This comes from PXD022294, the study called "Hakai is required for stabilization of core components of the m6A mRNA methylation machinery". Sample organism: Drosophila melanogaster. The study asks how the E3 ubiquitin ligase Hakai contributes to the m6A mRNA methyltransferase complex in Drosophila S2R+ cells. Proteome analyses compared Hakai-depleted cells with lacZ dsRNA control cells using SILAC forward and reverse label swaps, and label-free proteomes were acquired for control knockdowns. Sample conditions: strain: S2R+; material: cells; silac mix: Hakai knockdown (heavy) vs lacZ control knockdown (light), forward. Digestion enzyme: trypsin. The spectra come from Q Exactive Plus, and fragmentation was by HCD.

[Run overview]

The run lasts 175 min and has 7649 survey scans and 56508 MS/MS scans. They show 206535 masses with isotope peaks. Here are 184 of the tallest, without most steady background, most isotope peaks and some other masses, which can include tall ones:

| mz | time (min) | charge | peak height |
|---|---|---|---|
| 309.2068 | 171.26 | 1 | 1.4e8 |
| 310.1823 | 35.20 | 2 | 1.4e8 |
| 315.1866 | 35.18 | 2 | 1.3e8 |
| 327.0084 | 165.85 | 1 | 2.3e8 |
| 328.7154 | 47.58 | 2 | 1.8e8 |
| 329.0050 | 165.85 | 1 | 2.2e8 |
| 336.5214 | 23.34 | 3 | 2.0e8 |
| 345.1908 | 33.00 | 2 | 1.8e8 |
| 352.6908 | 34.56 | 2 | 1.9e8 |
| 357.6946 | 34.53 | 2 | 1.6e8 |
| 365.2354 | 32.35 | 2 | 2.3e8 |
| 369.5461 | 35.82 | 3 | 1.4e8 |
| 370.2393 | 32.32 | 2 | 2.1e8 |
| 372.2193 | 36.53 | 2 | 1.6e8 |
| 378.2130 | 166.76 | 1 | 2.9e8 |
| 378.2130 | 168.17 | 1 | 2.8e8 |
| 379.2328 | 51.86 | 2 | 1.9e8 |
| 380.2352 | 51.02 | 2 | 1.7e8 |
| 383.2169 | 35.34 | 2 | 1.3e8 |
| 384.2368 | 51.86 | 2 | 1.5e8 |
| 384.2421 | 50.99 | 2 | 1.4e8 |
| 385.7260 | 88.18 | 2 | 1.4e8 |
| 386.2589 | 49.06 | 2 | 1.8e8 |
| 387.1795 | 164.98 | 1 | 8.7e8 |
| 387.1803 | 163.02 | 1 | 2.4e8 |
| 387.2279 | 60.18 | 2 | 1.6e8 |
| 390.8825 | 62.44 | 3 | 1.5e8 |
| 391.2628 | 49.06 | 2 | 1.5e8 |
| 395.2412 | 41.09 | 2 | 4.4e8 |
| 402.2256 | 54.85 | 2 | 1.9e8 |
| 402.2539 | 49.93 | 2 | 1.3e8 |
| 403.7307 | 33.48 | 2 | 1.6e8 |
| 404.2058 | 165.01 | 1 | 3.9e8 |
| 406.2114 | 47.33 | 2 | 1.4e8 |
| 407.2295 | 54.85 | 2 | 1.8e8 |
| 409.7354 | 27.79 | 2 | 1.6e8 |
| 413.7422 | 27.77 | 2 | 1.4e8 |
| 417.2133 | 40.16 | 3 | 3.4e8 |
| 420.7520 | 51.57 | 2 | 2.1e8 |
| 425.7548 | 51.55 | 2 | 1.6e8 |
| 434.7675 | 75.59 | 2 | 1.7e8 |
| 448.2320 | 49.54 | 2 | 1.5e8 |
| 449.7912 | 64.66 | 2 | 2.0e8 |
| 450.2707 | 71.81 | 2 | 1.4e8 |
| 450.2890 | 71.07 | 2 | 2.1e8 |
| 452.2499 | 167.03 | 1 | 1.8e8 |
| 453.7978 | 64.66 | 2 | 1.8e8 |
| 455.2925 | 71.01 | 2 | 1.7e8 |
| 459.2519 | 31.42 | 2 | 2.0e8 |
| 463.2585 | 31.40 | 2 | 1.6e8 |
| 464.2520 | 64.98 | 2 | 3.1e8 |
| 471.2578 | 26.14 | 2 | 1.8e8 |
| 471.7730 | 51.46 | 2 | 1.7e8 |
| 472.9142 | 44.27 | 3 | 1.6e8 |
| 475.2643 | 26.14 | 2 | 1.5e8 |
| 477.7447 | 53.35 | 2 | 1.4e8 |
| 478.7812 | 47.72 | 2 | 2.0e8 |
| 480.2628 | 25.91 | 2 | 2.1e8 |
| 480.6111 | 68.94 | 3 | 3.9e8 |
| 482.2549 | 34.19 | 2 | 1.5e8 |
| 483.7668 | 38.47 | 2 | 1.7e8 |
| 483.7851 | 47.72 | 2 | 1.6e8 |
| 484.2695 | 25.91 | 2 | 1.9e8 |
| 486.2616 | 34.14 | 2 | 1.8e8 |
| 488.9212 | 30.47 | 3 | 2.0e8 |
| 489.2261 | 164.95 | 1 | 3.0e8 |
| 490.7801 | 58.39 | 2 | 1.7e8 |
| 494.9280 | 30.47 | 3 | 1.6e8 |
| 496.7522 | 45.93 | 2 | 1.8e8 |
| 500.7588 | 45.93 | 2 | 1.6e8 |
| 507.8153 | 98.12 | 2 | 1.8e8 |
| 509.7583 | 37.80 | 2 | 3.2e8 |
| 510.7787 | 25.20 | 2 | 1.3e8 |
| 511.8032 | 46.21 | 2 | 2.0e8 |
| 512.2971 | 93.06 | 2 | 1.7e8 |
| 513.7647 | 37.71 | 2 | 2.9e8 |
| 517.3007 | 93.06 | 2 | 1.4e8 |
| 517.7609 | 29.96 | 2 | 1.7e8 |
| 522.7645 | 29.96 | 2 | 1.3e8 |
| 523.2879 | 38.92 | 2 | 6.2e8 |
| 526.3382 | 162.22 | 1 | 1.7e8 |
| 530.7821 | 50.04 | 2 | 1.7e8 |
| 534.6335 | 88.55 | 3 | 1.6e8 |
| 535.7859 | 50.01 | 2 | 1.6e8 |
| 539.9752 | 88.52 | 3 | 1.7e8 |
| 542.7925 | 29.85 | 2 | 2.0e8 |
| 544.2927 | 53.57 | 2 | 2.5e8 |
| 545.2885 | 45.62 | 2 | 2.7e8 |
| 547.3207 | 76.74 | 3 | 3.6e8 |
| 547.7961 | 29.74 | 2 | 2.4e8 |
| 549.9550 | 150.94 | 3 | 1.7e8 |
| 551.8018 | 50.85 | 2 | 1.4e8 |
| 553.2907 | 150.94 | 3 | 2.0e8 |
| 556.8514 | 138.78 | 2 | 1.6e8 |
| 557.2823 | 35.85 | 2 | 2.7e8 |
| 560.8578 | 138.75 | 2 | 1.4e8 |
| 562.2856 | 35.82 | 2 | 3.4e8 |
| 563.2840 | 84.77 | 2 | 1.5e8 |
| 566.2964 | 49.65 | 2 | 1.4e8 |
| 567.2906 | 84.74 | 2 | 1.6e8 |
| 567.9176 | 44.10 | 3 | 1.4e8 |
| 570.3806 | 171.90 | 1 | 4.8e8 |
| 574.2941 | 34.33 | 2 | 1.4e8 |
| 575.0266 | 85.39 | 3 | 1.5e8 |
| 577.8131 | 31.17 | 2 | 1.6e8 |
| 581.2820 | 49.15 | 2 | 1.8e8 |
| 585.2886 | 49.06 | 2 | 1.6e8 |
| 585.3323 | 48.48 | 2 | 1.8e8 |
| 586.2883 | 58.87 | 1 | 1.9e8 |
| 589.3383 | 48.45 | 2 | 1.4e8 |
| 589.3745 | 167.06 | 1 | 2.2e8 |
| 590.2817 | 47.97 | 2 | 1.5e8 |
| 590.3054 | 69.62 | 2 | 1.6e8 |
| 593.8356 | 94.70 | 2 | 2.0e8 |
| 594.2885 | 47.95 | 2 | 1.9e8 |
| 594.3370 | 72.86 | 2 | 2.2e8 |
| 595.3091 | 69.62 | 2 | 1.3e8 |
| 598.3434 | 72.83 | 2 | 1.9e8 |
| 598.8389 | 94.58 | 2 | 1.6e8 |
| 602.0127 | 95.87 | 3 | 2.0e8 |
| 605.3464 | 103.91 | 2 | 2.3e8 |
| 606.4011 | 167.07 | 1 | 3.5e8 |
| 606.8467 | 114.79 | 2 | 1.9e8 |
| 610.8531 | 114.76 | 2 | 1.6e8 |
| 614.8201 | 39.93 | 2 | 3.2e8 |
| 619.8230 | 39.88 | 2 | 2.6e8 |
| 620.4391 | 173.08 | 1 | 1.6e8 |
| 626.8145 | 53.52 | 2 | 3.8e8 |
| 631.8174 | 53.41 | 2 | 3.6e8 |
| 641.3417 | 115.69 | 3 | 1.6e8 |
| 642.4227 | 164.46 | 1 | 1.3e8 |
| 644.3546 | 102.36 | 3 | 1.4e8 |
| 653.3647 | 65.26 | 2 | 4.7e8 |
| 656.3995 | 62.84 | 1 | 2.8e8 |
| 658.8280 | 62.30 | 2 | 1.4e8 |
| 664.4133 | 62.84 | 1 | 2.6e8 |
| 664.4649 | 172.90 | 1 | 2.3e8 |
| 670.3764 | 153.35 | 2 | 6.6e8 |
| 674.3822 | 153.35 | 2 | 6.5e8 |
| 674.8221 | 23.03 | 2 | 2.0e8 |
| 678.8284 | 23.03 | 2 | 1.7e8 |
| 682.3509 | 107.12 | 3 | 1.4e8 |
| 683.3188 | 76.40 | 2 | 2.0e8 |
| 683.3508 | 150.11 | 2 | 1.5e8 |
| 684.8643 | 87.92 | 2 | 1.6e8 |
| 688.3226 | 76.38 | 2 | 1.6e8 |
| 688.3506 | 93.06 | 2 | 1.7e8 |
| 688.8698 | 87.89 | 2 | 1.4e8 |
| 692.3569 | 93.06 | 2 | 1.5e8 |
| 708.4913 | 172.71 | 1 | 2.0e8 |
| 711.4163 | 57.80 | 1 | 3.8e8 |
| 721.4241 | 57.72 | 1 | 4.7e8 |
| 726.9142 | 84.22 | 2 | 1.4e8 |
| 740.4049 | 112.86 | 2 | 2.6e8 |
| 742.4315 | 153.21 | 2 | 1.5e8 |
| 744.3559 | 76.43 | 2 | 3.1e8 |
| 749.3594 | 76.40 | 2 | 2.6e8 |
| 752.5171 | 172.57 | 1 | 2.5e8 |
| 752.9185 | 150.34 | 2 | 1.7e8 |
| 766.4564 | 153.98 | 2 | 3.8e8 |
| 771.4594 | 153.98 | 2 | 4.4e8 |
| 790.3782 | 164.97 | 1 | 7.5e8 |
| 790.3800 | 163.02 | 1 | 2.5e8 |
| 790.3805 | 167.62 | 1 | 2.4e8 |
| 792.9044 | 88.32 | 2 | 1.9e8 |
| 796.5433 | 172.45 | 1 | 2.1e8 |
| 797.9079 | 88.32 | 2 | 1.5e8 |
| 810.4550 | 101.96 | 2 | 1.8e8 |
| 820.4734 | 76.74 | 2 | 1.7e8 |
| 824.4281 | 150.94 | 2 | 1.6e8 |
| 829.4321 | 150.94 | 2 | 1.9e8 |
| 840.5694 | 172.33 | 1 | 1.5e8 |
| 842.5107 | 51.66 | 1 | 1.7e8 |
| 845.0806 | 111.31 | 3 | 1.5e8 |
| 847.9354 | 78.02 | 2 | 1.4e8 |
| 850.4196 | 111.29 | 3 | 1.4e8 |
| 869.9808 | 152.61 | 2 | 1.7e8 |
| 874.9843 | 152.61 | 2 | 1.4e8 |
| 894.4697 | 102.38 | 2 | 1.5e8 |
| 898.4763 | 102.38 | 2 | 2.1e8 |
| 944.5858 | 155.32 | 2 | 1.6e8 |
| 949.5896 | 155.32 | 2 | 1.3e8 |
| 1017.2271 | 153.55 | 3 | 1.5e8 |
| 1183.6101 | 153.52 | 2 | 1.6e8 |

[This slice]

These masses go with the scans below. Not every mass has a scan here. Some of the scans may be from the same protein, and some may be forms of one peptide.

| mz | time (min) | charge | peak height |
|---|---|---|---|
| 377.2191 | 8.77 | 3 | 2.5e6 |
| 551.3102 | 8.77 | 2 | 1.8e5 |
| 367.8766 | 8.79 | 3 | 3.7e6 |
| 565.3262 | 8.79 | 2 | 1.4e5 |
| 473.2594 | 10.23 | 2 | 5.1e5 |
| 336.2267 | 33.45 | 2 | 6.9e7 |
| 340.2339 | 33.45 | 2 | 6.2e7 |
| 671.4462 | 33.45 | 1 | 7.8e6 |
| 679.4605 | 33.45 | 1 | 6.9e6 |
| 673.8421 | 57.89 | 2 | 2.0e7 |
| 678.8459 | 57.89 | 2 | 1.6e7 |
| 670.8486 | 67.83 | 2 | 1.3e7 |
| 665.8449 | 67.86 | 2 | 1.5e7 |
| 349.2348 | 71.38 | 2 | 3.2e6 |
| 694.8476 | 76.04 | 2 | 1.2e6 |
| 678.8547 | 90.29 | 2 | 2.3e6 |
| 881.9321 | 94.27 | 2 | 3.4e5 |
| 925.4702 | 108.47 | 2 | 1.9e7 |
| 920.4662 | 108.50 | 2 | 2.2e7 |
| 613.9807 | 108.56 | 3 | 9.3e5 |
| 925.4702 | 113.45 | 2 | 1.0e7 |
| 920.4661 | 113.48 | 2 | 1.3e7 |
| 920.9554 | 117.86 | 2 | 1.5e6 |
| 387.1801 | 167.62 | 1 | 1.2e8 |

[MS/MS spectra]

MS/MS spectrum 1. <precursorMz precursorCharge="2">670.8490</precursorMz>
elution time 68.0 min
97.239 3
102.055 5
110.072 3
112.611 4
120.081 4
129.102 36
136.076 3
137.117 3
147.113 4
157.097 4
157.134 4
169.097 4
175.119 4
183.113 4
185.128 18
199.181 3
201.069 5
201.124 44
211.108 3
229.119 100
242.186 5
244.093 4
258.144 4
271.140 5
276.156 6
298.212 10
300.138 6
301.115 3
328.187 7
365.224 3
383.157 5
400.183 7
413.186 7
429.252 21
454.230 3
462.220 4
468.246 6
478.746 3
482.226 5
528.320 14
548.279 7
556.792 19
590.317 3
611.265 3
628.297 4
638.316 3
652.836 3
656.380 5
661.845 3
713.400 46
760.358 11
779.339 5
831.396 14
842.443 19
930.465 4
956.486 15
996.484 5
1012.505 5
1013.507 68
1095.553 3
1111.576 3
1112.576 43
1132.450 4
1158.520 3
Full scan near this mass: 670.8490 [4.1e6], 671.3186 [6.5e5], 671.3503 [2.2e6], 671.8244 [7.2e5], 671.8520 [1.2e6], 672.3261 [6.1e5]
Identified fragments: E immonium 102.06, int. VG-CO 129.10, int. VG 157.10, y1 185.13, a2 201.12, b2-H2O 211.11, b2 229.12, int. NE 244.09, int. VGN 271.14, y2 298.21, int. GNE 301.12, b3 328.19, int. EVGN 400.18, y3 429.25, y8^2 478.75, b5-NH3 482.23, y4 528.32, y10-NH3^2 548.28, y10^2 556.79, b6-NH3 611.27, b6 628.30, y5 656.38, prec-H2O^2 661.85, y6 713.40, y7 842.44, y8 956.49, y9-NH3 996.48, y9 1013.51, y10-NH3 1095.55, y10 1112.58
Assignment: VEVGNEGQVMLR[Label:13C(6)15N(4)]
Confidence: firm

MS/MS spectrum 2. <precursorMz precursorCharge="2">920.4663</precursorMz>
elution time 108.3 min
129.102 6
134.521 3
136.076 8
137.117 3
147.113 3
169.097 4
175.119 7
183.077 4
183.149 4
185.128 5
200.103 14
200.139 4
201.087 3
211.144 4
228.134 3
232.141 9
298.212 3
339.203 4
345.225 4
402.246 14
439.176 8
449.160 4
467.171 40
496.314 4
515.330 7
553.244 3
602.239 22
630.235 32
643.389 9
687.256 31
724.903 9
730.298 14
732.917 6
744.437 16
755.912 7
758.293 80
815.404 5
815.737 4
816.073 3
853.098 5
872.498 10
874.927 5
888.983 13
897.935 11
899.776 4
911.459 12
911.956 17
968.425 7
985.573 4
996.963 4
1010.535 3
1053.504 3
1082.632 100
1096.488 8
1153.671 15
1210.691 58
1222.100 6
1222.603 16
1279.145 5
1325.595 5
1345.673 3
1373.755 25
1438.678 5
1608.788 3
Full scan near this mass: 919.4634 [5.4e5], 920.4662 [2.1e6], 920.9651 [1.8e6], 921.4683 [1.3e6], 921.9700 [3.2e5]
Identified fragments: Y immonium 136.08, int. AP 169.10, y1 175.12, int. PL-CO 183.15, int. AL 185.13, int. PL 211.14, int. GLG 228.13, y2 232.14, int. PLQ 339.20, y3 345.23, y4 402.25, a3 439.18, b3-H2O 449.16, b3 467.17, y5 515.33, a4 602.24, b4 630.24, y7 643.39, b5 687.26, a6 730.30, y8 744.44, y15^2 755.91, b6 758.29, y9 872.50, prec-H2O^2 911.46, prec-NH3^2 911.96, b8 968.43, y10 985.57, y11 1082.63, b9 1096.49, y12 1153.67, y13 1210.69, b12 1325.60, y14 1373.76, b13 1438.68, b15 1608.79
Assignment: C[Nethylmaleimide]THYGAPLQTGALGLGR
Confidence: firm

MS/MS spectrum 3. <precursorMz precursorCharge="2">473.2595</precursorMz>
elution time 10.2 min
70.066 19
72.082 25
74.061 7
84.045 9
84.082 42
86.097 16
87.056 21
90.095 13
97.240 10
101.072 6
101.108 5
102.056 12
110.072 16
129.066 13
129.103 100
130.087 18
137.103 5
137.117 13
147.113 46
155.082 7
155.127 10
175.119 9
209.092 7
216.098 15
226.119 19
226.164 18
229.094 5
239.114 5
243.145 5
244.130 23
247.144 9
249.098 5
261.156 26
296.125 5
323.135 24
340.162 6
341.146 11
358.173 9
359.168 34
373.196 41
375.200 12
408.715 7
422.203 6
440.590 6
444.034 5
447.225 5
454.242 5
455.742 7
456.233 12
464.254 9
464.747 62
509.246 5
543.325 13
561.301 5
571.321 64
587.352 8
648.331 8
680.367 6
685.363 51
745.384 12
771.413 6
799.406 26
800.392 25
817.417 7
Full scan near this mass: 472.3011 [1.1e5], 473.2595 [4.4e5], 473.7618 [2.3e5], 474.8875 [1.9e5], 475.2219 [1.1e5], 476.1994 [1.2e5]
Identified fragments: V immonium 72.08, K-NH3 immonium 84.08, L/I immonium 86.10, N immonium 87.06, K immonium 101.11, y1-H2O 129.10, y1-NH3 130.09, y1 147.11, int. NN 229.09, y2-H2O 243.15, y2-NH3 244.13, y2 261.16, y3-NH3 358.17, b3 359.17, y3 375.20, b4-H2O 454.24, prec-H2O^2 464.25, prec-NH3^2 464.75, a5 543.33, b5 571.32, y5 587.35, b6 685.36, a7 771.41, b7 799.41
Assignment: RSDLVNNK
Confidence: good

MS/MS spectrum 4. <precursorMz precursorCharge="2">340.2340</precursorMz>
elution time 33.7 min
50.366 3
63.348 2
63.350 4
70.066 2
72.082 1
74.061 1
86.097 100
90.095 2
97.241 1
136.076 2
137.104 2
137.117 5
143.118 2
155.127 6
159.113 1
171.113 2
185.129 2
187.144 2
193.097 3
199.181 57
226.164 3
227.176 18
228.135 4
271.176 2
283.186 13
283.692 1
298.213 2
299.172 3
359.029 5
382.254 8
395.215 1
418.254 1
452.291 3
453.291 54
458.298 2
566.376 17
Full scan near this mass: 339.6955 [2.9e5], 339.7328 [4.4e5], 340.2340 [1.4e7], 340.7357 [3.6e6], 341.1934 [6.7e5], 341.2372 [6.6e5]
Identified fragments: V immonium 72.08, L/I immonium 86.10, y1-H2O 137.12, int. AV-CO 143.12, y1 155.13, int. AV 171.11, int. LA 185.13, a2 199.18, y2 226.16, b2 227.18, int. AVG 228.14, y3 283.19, y6^2 283.69, b3 298.21, int. AVGA 299.17, y4 382.25, y5 453.29, y6 566.38
Assignment: LLAVGAK[Label:13C(6)15N(2)]
Confidence: firm

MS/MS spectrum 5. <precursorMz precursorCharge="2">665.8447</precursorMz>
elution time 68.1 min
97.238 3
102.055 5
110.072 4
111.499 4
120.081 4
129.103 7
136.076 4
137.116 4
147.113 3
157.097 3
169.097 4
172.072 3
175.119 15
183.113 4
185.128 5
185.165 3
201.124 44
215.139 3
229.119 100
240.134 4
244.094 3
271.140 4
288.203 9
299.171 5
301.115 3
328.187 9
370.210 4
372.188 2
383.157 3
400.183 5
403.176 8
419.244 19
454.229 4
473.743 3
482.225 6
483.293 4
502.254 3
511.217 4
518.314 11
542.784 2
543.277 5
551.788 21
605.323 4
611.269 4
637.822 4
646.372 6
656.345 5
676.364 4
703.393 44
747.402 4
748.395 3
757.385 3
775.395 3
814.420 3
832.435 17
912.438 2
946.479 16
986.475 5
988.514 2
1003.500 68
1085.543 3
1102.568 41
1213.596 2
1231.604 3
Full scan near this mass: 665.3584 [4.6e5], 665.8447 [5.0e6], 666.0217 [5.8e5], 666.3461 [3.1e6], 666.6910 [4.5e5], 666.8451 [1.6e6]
Relative to scan 1, this peptide measures about 10.01 Da lighter. Recurring here: that scan's b2 and b3. Moved by the same mass: that scan's y1 to 175.12, y2 to 288.20, y3 to 419.24, y4 to 518.31, y5 to 646.37.
Identified fragments: E immonium 102.06, int. VG-CO 129.10, int. VG 157.10, int. GN 172.07, y1 175.12, a2 201.12, b2 229.12, int. NE 244.09, int. VGN 271.14, y2 288.20, int. GNE 301.12, b3 328.19, int. EVGN 400.18, y3 419.24, y8^2 473.74, b5-NH3 482.23, y9^2 502.25, y4 518.31, y10-H2O^2 542.78, y10-NH3^2 543.28, y10^2 551.79, b6-NH3 611.27, y5 646.37, y6 703.39, y7-H2O 814.42, y7 832.44, b9 912.44, y8 946.48, y9-NH3 986.48, y9 1003.50, y10-NH3 1085.54, y10 1102.57, y11-H2O 1213.60, y11 1231.60
Assignment: VEVGNEGQVMLR
Confidence: firm

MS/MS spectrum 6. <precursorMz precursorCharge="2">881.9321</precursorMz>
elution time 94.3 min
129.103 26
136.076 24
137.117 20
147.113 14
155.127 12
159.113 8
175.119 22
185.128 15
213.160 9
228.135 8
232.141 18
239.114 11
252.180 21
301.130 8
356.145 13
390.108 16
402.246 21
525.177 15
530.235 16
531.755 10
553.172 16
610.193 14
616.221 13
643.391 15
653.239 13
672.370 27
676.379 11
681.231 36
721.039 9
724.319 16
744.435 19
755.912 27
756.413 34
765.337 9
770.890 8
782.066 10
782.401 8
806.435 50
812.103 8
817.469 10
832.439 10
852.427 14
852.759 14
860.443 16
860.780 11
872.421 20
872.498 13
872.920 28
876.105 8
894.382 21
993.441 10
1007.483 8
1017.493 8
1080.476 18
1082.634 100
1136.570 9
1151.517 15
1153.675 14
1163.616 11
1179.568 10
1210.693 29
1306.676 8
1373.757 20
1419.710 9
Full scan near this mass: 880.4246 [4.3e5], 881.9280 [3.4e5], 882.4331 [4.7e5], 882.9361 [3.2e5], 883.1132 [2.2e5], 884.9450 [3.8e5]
Relative to scan 2, the neutral mass is about 77.07 Da lighter. The peaks in common include scan 2's y7, y8, y9, y11, y12, y13, y14 and y15^2. Moved by the same mass: that scan's b3 to 390.11, b4 to 553.17, b5 to 610.19, b6 to 681.23.
Identified fragments: Y immonium 136.08, y1 175.12, int. AL 185.13, int. GLG 228.14, y2 232.14, int. TH 239.11, int. HY 301.13, b3 390.11, y4 402.25, a4 525.18, b4 553.17, b5 610.19, y7 643.39, a6 653.24, b6 681.23, y8 744.44, y15^2 755.91, y15^2+i 756.41, y16^2 806.44, y9 872.50, prec-H2O^2 872.92, y11 1082.63, y12 1153.68, y13 1210.69, y14 1373.76
Assignment: C[Trioxidation]THYGAPLQTGALGLGR
Confidence: good

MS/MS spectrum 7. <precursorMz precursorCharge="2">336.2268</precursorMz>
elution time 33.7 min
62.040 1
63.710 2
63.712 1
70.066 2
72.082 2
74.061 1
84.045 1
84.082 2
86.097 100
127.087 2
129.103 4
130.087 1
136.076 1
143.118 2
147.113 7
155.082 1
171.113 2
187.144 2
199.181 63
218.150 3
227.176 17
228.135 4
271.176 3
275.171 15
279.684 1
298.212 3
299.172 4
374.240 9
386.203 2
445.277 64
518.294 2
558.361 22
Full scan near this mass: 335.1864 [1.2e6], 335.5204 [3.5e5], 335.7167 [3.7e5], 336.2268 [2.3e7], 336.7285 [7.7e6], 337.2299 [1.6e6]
Against scan 4, the neutral mass is about 8.01 Da lighter. The peaks in common include scan 4's b2 and b3. Shifted by that mass: scan 4's y1 to 147.11, y2 to 218.15, y3 to 275.17, y4 to 374.24, y5 to 445.28.
Identified fragments: V immonium 72.08, K-NH3 immonium 84.08, L/I immonium 86.10, y1-H2O 129.10, y1-NH3 130.09, int. AV-CO 143.12, y1 147.11, int. AV 171.11, a2 199.18, y2 218.15, b2 227.18, int. AVG 228.14, y3 275.17, y6^2 279.68, b3 298.21, int. AVGA 299.17, y4 374.24, y5 445.28, y6 558.36
Assignment: LLAVGAK
Confidence: good

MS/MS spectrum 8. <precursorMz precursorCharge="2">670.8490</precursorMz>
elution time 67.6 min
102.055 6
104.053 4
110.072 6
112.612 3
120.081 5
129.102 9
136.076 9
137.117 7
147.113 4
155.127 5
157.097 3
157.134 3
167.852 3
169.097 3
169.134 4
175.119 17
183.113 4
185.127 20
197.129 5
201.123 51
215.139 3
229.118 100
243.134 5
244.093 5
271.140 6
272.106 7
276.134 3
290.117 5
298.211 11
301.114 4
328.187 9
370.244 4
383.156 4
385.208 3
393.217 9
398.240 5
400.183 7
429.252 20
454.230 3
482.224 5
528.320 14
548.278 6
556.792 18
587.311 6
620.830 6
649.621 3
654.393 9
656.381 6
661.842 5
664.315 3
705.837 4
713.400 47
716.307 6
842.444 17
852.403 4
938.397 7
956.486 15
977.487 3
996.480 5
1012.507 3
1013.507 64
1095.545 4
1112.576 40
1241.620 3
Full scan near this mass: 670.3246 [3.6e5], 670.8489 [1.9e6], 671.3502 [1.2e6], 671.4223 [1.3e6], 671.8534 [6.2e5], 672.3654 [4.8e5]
Same precursor as scan 1 and at about the same time. Recurring here: that scan's y4, y5, y6, y7, y8, y9, y10 and y10^2.
Identified fragments: E immonium 102.06, M immonium 104.05, int. VG-CO 129.10, int. VG 157.10, y1 185.13, a2 201.12, b2 229.12, int. NE 244.09, int. VGN 271.14, y2 298.21, int. GNE 301.11, b3 328.19, b4 385.21, int. EVGN 400.18, y3 429.25, b5-NH3 482.22, y4 528.32, y10-NH3^2 548.28, y10^2 556.79, y5 656.38, prec-H2O^2 661.84, y6 713.40, y7 842.44, y8 956.49, y9-NH3 996.48, y9 1013.51, y10-NH3 1095.55, y10 1112.58, y11 1241.62
Assignment: VEVGNEGQVMLR[Label:13C(6)15N(4)]
Confidence: firm

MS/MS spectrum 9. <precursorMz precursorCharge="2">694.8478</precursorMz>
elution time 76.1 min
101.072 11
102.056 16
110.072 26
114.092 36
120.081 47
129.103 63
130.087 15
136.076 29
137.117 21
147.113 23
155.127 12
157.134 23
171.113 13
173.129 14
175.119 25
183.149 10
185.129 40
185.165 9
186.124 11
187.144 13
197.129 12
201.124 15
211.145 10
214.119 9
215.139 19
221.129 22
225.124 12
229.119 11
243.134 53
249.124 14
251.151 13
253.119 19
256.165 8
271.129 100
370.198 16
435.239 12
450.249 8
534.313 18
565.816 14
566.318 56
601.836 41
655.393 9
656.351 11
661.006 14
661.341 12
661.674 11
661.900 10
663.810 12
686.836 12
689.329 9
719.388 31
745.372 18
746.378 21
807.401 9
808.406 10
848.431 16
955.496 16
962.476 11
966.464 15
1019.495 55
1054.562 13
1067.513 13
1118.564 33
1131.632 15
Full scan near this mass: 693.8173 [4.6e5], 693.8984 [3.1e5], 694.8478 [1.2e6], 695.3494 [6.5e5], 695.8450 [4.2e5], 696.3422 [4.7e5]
Identified fragments: Q immonium 101.07, E immonium 102.06, a1 114.09, y1 175.12, a2 243.13, b2-H2O 253.12, b2 271.13, b3 370.20, y3 435.24, y4 534.31, y6-CH4SO 655.39, y6 719.39, y7 848.43, y9-CH4SO 955.50, y8 962.48, y9 1019.50, y10-CH4SO 1054.56, y10 1118.56
Assignment: [Acetyl]-VEVGNEGQVM[Oxidation]LR
Confidence: good

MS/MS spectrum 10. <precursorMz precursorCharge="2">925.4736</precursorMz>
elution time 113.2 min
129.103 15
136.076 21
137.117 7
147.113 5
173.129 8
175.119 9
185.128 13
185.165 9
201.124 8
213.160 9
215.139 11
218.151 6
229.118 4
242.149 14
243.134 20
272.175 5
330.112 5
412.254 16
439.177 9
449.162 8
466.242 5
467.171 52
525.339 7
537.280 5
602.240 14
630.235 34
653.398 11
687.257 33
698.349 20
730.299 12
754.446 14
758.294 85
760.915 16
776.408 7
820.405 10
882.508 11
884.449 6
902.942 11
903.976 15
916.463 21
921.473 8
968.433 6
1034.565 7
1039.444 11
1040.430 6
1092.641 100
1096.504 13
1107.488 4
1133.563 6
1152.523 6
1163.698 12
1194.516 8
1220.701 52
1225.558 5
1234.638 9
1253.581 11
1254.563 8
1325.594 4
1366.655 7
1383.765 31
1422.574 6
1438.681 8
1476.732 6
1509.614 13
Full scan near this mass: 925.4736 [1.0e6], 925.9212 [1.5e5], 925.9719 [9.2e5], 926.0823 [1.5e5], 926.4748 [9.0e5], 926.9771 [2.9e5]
Compared with scan 2, the neutral mass is about 10.01 Da heavier. Shared peaks include that scan's b3, b4, b5, b6, b8, b12 and b13. Moved by the same mass: scan 2's y1 to 185.13, y2 to 242.15, y4 to 412.25, y5 to 525.34, y7 to 653.40.
Identified fragments: Y immonium 136.08, y1 185.13, y2 242.15, b2 330.11, y4 412.25, a3 439.18, b3-H2O 449.16, b3 467.17, y5 525.34, a4 602.24, b4 630.24, y7 653.40, b5 687.26, a6 730.30, y8 754.45, b6 758.29, y15^2 760.92, y9 882.51, prec-H2O^2 916.46, b8 968.43, y11 1092.64, y13 1220.70, b11 1254.56, b12 1325.59, y14 1383.77, b13 1438.68
Assignment: C[Nethylmaleimide]THYGAPLQTGALGLGR[Label:13C(6)15N(4)]
Confidence: firm

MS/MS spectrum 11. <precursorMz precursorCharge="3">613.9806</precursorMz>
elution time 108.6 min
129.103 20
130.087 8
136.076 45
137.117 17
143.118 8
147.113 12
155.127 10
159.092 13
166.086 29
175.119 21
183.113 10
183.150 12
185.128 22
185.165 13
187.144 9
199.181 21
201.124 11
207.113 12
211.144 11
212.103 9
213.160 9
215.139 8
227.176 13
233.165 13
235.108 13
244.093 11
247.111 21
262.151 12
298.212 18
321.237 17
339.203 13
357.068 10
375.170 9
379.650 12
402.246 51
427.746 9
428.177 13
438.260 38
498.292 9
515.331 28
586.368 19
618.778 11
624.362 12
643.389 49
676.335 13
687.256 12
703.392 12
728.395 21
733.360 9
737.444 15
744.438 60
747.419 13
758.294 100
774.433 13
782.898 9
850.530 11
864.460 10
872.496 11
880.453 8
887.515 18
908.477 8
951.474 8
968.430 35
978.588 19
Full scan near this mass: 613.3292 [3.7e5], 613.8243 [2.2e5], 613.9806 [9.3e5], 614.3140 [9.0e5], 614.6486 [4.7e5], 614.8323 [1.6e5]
Same neutral mass as scan 2, in a different charge state and at about the same time. Recurring here: that scan's b6, b8, y1, y4, y5, y7, y8 and y9.
Identified fragments: Y immonium 136.08, y1 175.12, int. PL-CO 183.15, int. AL 185.13, int. PL 211.14, int. PLQ 339.20, b6^2 379.65, y4 402.25, y9-H2O^2 427.75, b7^2 428.18, y5 515.33, y6 586.37, b11-H2O^2 618.78, y7 643.39, b5 687.26, y8 744.44, b6 758.29, y9 872.50, b8 968.43
Assignment: C[Nethylmaleimide]THYGAPLQTGALGLGR
Confidence: firm

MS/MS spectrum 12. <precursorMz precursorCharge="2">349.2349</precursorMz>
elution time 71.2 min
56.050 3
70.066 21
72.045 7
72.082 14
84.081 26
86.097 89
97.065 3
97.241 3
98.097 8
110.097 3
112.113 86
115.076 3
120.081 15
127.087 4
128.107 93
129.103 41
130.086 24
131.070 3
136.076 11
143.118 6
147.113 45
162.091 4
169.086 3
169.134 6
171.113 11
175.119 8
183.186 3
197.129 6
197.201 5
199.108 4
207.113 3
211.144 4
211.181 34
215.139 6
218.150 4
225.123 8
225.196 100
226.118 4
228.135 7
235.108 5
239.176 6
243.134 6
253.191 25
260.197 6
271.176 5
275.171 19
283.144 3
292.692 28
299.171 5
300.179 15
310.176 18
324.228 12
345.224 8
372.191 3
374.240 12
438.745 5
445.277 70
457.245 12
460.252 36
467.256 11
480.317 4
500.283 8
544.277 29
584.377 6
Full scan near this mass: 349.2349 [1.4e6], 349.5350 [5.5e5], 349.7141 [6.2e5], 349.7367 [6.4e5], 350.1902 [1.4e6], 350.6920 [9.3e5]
Identified fragments: no assignments
Assignment: unassigned

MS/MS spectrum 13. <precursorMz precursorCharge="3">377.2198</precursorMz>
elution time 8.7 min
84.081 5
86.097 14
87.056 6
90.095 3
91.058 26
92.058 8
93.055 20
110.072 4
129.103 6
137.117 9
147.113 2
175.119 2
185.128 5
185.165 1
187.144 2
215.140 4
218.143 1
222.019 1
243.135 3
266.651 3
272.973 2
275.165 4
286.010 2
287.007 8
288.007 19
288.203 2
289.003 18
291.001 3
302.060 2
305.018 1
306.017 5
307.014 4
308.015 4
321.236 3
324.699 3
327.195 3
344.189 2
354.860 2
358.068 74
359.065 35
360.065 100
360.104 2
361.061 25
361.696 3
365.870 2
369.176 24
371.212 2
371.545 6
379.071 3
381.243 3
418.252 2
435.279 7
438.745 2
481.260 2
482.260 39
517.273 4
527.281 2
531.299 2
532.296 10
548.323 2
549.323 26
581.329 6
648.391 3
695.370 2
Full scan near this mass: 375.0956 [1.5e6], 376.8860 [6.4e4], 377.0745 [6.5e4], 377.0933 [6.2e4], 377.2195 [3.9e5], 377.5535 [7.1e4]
Identified fragments: L/I immonium 86.10, N immonium 87.06, y1 185.13, y3^2 218.14, y4-NH3^2 266.65, y4^2 275.17, y2 321.24, y5^2 324.70, b3 369.18, prec-H2O^3 371.21, prec-NH3^3 371.55, y6^2 381.24, y3-NH3 418.25, y3 435.28, b4 482.26, y4-NH3 532.30, y4 549.32, b5 581.33, y5 648.39, b6 695.37
Assignment: R[Label:13C(6)15N(4)]SDLVNNK[Label:13C(6)15N(2)]R[Label:13C(6)15N(4)]
Confidence: firm

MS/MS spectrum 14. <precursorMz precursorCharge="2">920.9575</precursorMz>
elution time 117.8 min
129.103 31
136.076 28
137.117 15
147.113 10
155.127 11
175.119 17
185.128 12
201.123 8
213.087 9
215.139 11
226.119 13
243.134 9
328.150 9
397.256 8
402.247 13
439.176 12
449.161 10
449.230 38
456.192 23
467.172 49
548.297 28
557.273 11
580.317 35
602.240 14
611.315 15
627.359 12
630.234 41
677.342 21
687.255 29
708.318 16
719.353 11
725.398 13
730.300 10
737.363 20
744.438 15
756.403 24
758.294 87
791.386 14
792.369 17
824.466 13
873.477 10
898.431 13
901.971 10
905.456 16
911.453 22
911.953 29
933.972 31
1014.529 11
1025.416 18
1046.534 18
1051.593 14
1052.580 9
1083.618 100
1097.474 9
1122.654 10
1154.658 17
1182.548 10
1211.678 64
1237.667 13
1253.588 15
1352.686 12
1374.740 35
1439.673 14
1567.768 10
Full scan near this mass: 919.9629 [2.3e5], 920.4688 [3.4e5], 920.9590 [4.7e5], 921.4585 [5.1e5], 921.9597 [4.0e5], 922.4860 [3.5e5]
Compared with scan 11, the neutral mass is about 0.98 Da heavier. Recurring here: scan 11's b5, b6, y1, y4 and y8. Moved by the same mass: scan 11's y9 to 873.48.
Identified fragments: Y immonium 136.08, y1 175.12, int. AL 185.13, int. LQ[Deamidated]-CO 215.14, int. GAP 226.12, int. LQ[Deamidated] 243.13, y4 402.25, a3 439.18, b3-H2O 449.16, b3 467.17, a4 602.24, b4 630.23, b5 687.26, a6 730.30, y8 744.44, y15^2 756.40, b6 758.29, y9 873.48, prec-H2O^2 911.95, y11 1083.62, b9 1097.47, y12 1154.66, y13 1211.68, y14 1374.74, b13 1439.67
Assignment: C[Nethylmaleimide]THYGAPLQ[Deamidated]TGALGLGR
Confidence: firm

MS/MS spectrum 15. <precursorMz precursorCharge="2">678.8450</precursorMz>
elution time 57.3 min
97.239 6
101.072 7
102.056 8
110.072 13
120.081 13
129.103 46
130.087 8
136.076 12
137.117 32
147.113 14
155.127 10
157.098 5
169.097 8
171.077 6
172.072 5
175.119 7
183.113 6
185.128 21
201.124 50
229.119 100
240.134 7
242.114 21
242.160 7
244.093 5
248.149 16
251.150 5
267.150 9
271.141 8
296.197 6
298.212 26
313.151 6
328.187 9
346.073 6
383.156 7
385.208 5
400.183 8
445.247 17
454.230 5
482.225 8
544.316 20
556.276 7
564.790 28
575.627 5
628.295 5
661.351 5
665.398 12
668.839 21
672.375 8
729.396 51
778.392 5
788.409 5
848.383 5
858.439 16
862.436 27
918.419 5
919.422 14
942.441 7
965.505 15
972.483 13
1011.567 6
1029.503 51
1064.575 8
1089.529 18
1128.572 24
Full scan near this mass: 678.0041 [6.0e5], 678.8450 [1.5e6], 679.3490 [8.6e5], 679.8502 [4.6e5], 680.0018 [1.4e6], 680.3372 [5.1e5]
Compared with scan 1, this peptide measures about 15.99 Da heavier. Recurring here: scan 1's b2, b3, b6, y1 and y2. Shifted by that mass: scan 1's y3 to 445.25, y4 to 544.32, y5 to 672.38, y6 to 729.40, y7 to 858.44.
Identified fragments: Q immonium 101.07, E immonium 102.06, int. VG-CO 129.10, int. VG 157.10, int. GN 172.07, y1 185.13, a2 201.12, b2 229.12, int. NE 244.09, int. VGN 271.14, y2 298.21, b3 328.19, b4 385.21, int. EVGN 400.18, y3 445.25, b5-NH3 482.23, y4 544.32, y10-NH3^2 556.28, y10^2 564.79, b6 628.30, y6-CH4SO 665.40, y5 672.38, y6 729.40, y7 858.44, y9-CH4SO 965.51, y8 972.48, y9 1029.50, y10-CH4SO 1064.58, y10 1128.57
Assignment: VEVGNEGQVM[Oxidation]LR[Label:13C(6)15N(4)]
Confidence: firm

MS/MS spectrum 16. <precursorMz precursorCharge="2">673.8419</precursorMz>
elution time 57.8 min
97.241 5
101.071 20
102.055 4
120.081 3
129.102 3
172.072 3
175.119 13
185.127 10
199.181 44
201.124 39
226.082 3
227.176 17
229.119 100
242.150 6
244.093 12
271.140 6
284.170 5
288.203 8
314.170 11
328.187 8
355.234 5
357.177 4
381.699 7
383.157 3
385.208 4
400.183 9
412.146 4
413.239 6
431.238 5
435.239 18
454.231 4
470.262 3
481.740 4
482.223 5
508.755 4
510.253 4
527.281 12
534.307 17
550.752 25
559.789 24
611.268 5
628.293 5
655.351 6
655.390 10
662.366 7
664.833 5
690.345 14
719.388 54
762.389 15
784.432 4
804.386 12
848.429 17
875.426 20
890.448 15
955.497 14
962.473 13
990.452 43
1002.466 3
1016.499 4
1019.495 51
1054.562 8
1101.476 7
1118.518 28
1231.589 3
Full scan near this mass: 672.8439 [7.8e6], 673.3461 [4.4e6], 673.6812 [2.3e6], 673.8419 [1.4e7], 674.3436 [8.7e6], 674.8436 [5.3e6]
Compared with scan 15, this peptide measures about 10.01 Da lighter. Shared peaks include that scan's b2, b3, b4 and b6. Shifted by that mass: that scan's y1 to 175.12, y2 to 288.20, y3 to 435.24, y4 to 534.31, y5 to 662.37.
Identified fragments: Q immonium 101.07, E immonium 102.06, int. GN 172.07, y1 175.12, a2 201.12, int. NE-H2O 226.08, b2 229.12, int. NE 244.09, int. VGN 271.14, y2 288.20, b3 328.19, b4 385.21, int. EVGN 400.18, y3 435.24, y8^2 481.74, b5-NH3 482.22, y9^2 510.25, y4 534.31, y10^2 559.79, b6-NH3 611.27, b6 628.29, y6-CH4SO 655.39, y5 662.37, prec-H2O^2 664.83, y6 719.39, y7-CH4SO 784.43, y7 848.43, y9-CH4SO 955.50, y8 962.47, y9-NH3 1002.47, y9 1019.50, y10-CH4SO 1054.56
Assignment: VEVGNEGQVM[Oxidation]LR
Confidence: firm

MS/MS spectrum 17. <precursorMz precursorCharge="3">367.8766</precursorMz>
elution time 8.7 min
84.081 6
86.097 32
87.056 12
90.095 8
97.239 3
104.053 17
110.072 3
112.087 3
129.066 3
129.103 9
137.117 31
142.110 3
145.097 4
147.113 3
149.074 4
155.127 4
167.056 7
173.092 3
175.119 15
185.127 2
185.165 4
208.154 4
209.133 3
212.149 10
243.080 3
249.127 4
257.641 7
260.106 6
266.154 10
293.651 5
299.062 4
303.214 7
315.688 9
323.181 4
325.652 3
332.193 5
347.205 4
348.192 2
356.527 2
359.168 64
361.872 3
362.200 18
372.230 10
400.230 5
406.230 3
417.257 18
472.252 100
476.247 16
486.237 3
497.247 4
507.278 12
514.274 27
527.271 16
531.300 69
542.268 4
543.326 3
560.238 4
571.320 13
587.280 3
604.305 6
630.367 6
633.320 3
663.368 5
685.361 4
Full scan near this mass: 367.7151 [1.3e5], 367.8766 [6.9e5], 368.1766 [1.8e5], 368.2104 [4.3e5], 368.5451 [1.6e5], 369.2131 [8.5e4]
Compared with scan 3, this peptide measures about 156.10 Da heavier. The peaks in common include that scan's b3, b5 and b6. Moved by the same mass: that scan's y1 to 303.21 (y2 here), y2 to 417.26 (y3 here), y3 to 531.30 (y4 here).
Identified fragments: K-NH3 immonium 84.08, L/I immonium 86.10, N immonium 87.06, R-NH3 immonium 112.09, y1 175.12, y3^2 209.13, y4-NH3^2 257.64, y4^2 266.15, y2 303.21, y5^2 315.69, b3 359.17, prec-H2O^3 361.87, prec-NH3^3 362.20, y6^2 372.23, y3-NH3 400.23, y3 417.26, b4 472.25, y4-NH3 514.27, y4 531.30, a5 543.33, b5 571.32, y5 630.37, b6 685.36
Assignment: RSDLVNNKR
Confidence: firm

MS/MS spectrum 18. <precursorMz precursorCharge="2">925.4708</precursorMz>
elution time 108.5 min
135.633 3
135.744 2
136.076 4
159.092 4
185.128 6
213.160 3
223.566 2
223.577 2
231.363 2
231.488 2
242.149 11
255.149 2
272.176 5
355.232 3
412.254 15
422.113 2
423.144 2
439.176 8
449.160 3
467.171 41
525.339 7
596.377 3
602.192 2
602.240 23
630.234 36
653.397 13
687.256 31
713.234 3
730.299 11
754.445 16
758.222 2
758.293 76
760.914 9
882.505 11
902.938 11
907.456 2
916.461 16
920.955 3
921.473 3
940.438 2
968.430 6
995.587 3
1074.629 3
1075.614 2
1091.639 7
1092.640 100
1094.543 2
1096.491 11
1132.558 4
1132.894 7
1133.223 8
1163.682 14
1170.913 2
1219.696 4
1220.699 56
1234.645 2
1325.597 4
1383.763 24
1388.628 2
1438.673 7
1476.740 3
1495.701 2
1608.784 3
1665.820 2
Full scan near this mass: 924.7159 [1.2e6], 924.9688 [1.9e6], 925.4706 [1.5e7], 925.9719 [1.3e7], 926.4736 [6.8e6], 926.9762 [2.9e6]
Same precursor as scan 10, but 5 min earlier. Shared peaks include scan 10's y5, y7, y8, y9, y11, y13, y14 and y15^2.
Identified fragments: Y immonium 136.08, y1 185.13, y2 242.15, y3 355.23, y4 412.25, a3 439.18, b3-H2O 449.16, b3 467.17, y5 525.34, y6 596.38, a4 602.24, b4 630.23, y7 653.40, b5 687.26, a6 730.30, y8 754.45, b6 758.29, y15^2 760.91, y9 882.51, prec-H2O^2 916.46, a8 940.44, b8 968.43, y10 995.59, y11-H2O 1074.63, y11-NH3 1075.61, y11 1092.64, b9 1096.49, y12 1163.68, y13 1220.70, b12 1325.60, y14 1383.76, b13 1438.67, b14 1495.70, b15 1608.78, b16 1665.82
Assignment: C[Nethylmaleimide]THYGAPLQTGALGLGR[Label:13C(6)15N(4)]
Confidence: firm

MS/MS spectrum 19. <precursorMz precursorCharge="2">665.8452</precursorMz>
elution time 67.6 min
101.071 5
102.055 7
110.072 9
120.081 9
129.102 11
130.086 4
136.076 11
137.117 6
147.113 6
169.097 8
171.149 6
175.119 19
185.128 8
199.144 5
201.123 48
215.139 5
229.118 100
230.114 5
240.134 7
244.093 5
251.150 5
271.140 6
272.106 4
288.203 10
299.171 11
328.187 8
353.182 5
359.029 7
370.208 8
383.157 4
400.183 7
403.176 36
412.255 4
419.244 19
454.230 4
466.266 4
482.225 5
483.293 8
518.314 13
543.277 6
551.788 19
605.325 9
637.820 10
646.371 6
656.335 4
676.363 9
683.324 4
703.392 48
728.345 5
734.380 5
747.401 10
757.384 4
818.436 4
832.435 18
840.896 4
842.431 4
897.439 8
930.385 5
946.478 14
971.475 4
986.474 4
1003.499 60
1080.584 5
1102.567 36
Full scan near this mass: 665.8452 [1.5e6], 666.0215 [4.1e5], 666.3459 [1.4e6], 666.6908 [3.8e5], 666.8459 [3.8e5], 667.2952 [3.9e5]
The same precursor as scan 5. Recurring here: scan 5's y4, y5, y6, y7, y8, y9, y10 and y10^2.
Identified fragments: Q immonium 101.07, E immonium 102.06, y1 175.12, a2 201.12, b2 229.12, int. NE 244.09, int. VGN 271.14, y2 288.20, b3 328.19, int. EVGN 400.18, y3 419.24, b5-NH3 482.23, y4 518.31, y10-NH3^2 543.28, y10^2 551.79, y5 646.37, y6 703.39, y7 832.44, y8 946.48, y9-NH3 986.47, y9 1003.50, y10 1102.57
Assignment: VEVGNEGQVMLR
Confidence: firm

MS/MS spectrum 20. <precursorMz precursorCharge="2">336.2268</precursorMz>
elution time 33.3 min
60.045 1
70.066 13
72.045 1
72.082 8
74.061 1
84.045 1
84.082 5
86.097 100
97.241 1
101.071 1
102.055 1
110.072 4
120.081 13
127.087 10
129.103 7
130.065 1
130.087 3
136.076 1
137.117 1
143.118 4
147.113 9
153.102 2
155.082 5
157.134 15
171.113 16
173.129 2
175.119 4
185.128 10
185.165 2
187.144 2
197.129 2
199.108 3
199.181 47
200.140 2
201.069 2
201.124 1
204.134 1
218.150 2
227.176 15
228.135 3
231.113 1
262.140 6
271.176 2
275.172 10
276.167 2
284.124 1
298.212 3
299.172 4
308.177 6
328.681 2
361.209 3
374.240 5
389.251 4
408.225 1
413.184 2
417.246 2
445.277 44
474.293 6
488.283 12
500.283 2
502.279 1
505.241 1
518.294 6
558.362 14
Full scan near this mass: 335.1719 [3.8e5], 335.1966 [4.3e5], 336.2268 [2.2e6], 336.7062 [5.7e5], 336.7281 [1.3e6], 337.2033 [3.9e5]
Same precursor as scan 7 and at about the same time. The peaks in common include scan 7's b2, b3, y1, y2, y3, y4, y5 and y6.
Identified fragments: V immonium 72.08, K-NH3 immonium 84.08, L/I immonium 86.10, y1-H2O 129.10, y1-NH3 130.09, int. AV-CO 143.12, y1 147.11, int. LA-CO 157.13, int. AV 171.11, int. LA 185.13, a2 199.18, y2-H2O 200.14, y2-NH3 201.12, y2 218.15, b2 227.18, int. AVG 228.14, y3 275.17, b3 298.21, int. AVGA 299.17, y4 374.24, y5 445.28, y6 558.36
Assignment: LLAVGAK
Confidence: good

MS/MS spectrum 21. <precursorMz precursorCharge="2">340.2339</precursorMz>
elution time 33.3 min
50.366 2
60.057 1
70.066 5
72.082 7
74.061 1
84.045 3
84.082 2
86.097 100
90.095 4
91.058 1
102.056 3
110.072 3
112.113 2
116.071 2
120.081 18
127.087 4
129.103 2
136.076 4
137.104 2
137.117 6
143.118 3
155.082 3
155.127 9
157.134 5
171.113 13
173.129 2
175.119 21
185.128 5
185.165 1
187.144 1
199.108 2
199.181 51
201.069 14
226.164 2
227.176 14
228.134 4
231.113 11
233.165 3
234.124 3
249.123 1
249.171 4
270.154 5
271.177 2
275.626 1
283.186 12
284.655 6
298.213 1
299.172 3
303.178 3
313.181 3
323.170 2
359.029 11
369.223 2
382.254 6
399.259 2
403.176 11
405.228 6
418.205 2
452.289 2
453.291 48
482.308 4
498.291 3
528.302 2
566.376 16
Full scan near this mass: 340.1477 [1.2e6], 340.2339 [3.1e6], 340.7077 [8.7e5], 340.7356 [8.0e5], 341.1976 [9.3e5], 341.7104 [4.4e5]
The same precursor as scan 4 and at about the same time. Recurring here: that scan's b2, b3, y1, y2, y3, y4, y5 and y6.
Identified fragments: V immonium 72.08, L/I immonium 86.10, y1-H2O 137.12, int. AV-CO 143.12, y1 155.13, int. LA-CO 157.13, int. AV 171.11, int. LA 185.13, a2 199.18, y2 226.16, b2 227.18, int. AVG 228.13, y3 283.19, b3 298.21, int. AVGA 299.17, y4 382.25, y5 453.29, y6 566.38
Assignment: LLAVGAK[Label:13C(6)15N(2)]
Confidence: firm

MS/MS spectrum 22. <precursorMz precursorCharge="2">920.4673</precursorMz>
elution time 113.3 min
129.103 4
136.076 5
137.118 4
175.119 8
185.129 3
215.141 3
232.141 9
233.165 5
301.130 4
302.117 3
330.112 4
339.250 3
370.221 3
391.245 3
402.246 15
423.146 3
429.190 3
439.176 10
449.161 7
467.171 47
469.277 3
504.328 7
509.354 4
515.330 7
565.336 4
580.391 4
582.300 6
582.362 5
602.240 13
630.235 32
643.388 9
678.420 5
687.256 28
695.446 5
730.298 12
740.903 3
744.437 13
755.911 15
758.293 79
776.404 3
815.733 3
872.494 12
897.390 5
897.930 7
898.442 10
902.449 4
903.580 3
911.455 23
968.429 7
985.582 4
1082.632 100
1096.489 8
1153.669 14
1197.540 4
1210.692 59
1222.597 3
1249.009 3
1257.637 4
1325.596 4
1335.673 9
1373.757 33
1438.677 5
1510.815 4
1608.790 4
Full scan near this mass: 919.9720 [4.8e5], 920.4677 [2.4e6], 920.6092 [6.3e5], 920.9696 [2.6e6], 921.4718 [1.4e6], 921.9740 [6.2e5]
The same neutral mass as scan 11, in a different charge state, but 5 min later. Shared peaks include that scan's b6, b8, y1, y4, y5, y7, y8 and y9.
Identified fragments: Y immonium 136.08, y1 175.12, int. AL 185.13, y2 232.14, int. HY 301.13, a2 302.12, b2 330.11, y4 402.25, int. HYGA 429.19, a3 439.18, b3-H2O 449.16, b3 467.17, y5 515.33, a4 602.24, b4 630.24, y7 643.39, b5 687.26, a6 730.30, y8 744.44, y15^2 755.91, b6 758.29, y9 872.49, prec-H2O^2 911.46, b8 968.43, y10 985.58, y11 1082.63, b9 1096.49, y12 1153.67, b10 1197.54, y13 1210.69, b12 1325.60, y14 1373.76, b13 1438.68, y15 1510.82, b15 1608.79
Assignment: C[Nethylmaleimide]THYGAPLQTGALGLGR
Confidence: firm

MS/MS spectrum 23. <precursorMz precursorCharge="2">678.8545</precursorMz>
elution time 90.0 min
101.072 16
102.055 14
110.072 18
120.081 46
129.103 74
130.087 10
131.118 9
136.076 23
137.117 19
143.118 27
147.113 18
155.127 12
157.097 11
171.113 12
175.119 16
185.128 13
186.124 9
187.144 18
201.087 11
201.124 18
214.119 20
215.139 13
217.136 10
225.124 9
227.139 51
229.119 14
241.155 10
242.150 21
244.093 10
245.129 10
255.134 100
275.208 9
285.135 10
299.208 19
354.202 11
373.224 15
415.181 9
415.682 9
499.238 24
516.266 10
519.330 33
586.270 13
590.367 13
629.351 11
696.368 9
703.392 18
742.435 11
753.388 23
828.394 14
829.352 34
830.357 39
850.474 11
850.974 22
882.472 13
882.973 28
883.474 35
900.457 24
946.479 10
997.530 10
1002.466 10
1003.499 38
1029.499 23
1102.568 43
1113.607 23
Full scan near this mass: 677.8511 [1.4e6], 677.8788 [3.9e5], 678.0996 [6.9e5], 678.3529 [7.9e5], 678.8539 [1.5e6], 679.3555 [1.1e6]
Identified fragments: Q immonium 101.07, E immonium 102.06, y1 175.12, a2 227.14, b2 255.13, b3 354.20, y6 703.39, y8 946.48, y9 1003.50, y10 1102.57
Assignment: [Delta:H(2)C(2)]-VEVGNEGQVMLR
Confidence: speculative

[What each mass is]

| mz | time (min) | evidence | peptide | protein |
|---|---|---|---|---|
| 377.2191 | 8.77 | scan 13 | R[Label:13C(6)15N(4)]SDLVNNK[Label:13C(6)15N(2)]R[Label:13C(6)15N(4)] | EG:22E5.5 |
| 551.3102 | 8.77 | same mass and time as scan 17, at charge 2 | RSDLVNNKR | EG:22E5.5 |
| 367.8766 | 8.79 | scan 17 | RSDLVNNKR | EG:22E5.5 |
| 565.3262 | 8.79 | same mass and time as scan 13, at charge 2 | R[Label:13C(6)15N(4)]SDLVNNK[Label:13C(6)15N(2)]R[Label:13C(6)15N(4)] | EG:22E5.5 |
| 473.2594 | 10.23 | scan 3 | RSDLVNNK | EG:22E5.5 |
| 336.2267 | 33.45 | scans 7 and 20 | LLAVGAK | EG:22E5.5 |
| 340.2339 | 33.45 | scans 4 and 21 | LLAVGAK[Label:13C(6)15N(2)] | EG:22E5.5 |
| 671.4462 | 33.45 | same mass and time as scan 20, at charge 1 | LLAVGAK | EG:22E5.5 |
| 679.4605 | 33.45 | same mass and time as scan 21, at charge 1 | LLAVGAK[Label:13C(6)15N(2)] | EG:22E5.5 |
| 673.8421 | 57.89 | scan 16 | VEVGNEGQVM[Oxidation]LR | EG:22E5.5 |
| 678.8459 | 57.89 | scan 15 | VEVGNEGQVM[Oxidation]LR[Label:13C(6)15N(4)] | EG:22E5.5 |
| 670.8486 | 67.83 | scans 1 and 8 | VEVGNEGQVMLR[Label:13C(6)15N(4)] | EG:22E5.5 |
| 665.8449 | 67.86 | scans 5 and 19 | VEVGNEGQVMLR | EG:22E5.5 |
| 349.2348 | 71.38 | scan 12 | unknown | - |
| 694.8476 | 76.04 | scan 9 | [Acetyl]-VEVGNEGQVM[Oxidation]LR | EG:22E5.5 |
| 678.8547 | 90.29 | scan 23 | [Delta:H(2)C(2)]-VEVGNEGQVMLR (only a guess) | EG:22E5.5, if the peptide is right |
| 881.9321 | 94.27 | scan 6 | C[Trioxidation]THYGAPLQTGALGLGR | EG:22E5.5 |
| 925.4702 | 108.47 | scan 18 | C[Nethylmaleimide]THYGAPLQTGALGLGR[Label:13C(6)15N(4)] | EG:22E5.5 |
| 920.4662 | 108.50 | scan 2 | C[Nethylmaleimide]THYGAPLQTGALGLGR | EG:22E5.5 |
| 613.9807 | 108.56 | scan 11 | C[Nethylmaleimide]THYGAPLQTGALGLGR | EG:22E5.5 |
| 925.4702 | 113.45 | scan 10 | C[Nethylmaleimide]THYGAPLQTGALGLGR[Label:13C(6)15N(4)] | EG:22E5.5 |
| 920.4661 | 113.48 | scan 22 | C[Nethylmaleimide]THYGAPLQTGALGLGR | EG:22E5.5 |
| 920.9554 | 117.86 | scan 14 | C[Nethylmaleimide]THYGAPLQ[Deamidated]TGALGLGR | EG:22E5.5 |
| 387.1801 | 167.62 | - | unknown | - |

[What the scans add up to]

- Scans 1, 2, 3, 4, 5, 6, 7, 8, 9, 10, 11, 13, 14, 15, 16, 17, 18, 19, 20, 21 and 22: 5 peptides of EG:22E5.5 protein (EG:22E5.5, Q7K7B5). These scans cover residues 163-186, 217-228 and 231-239 of its 665 residues. Scan 23 may belong here too.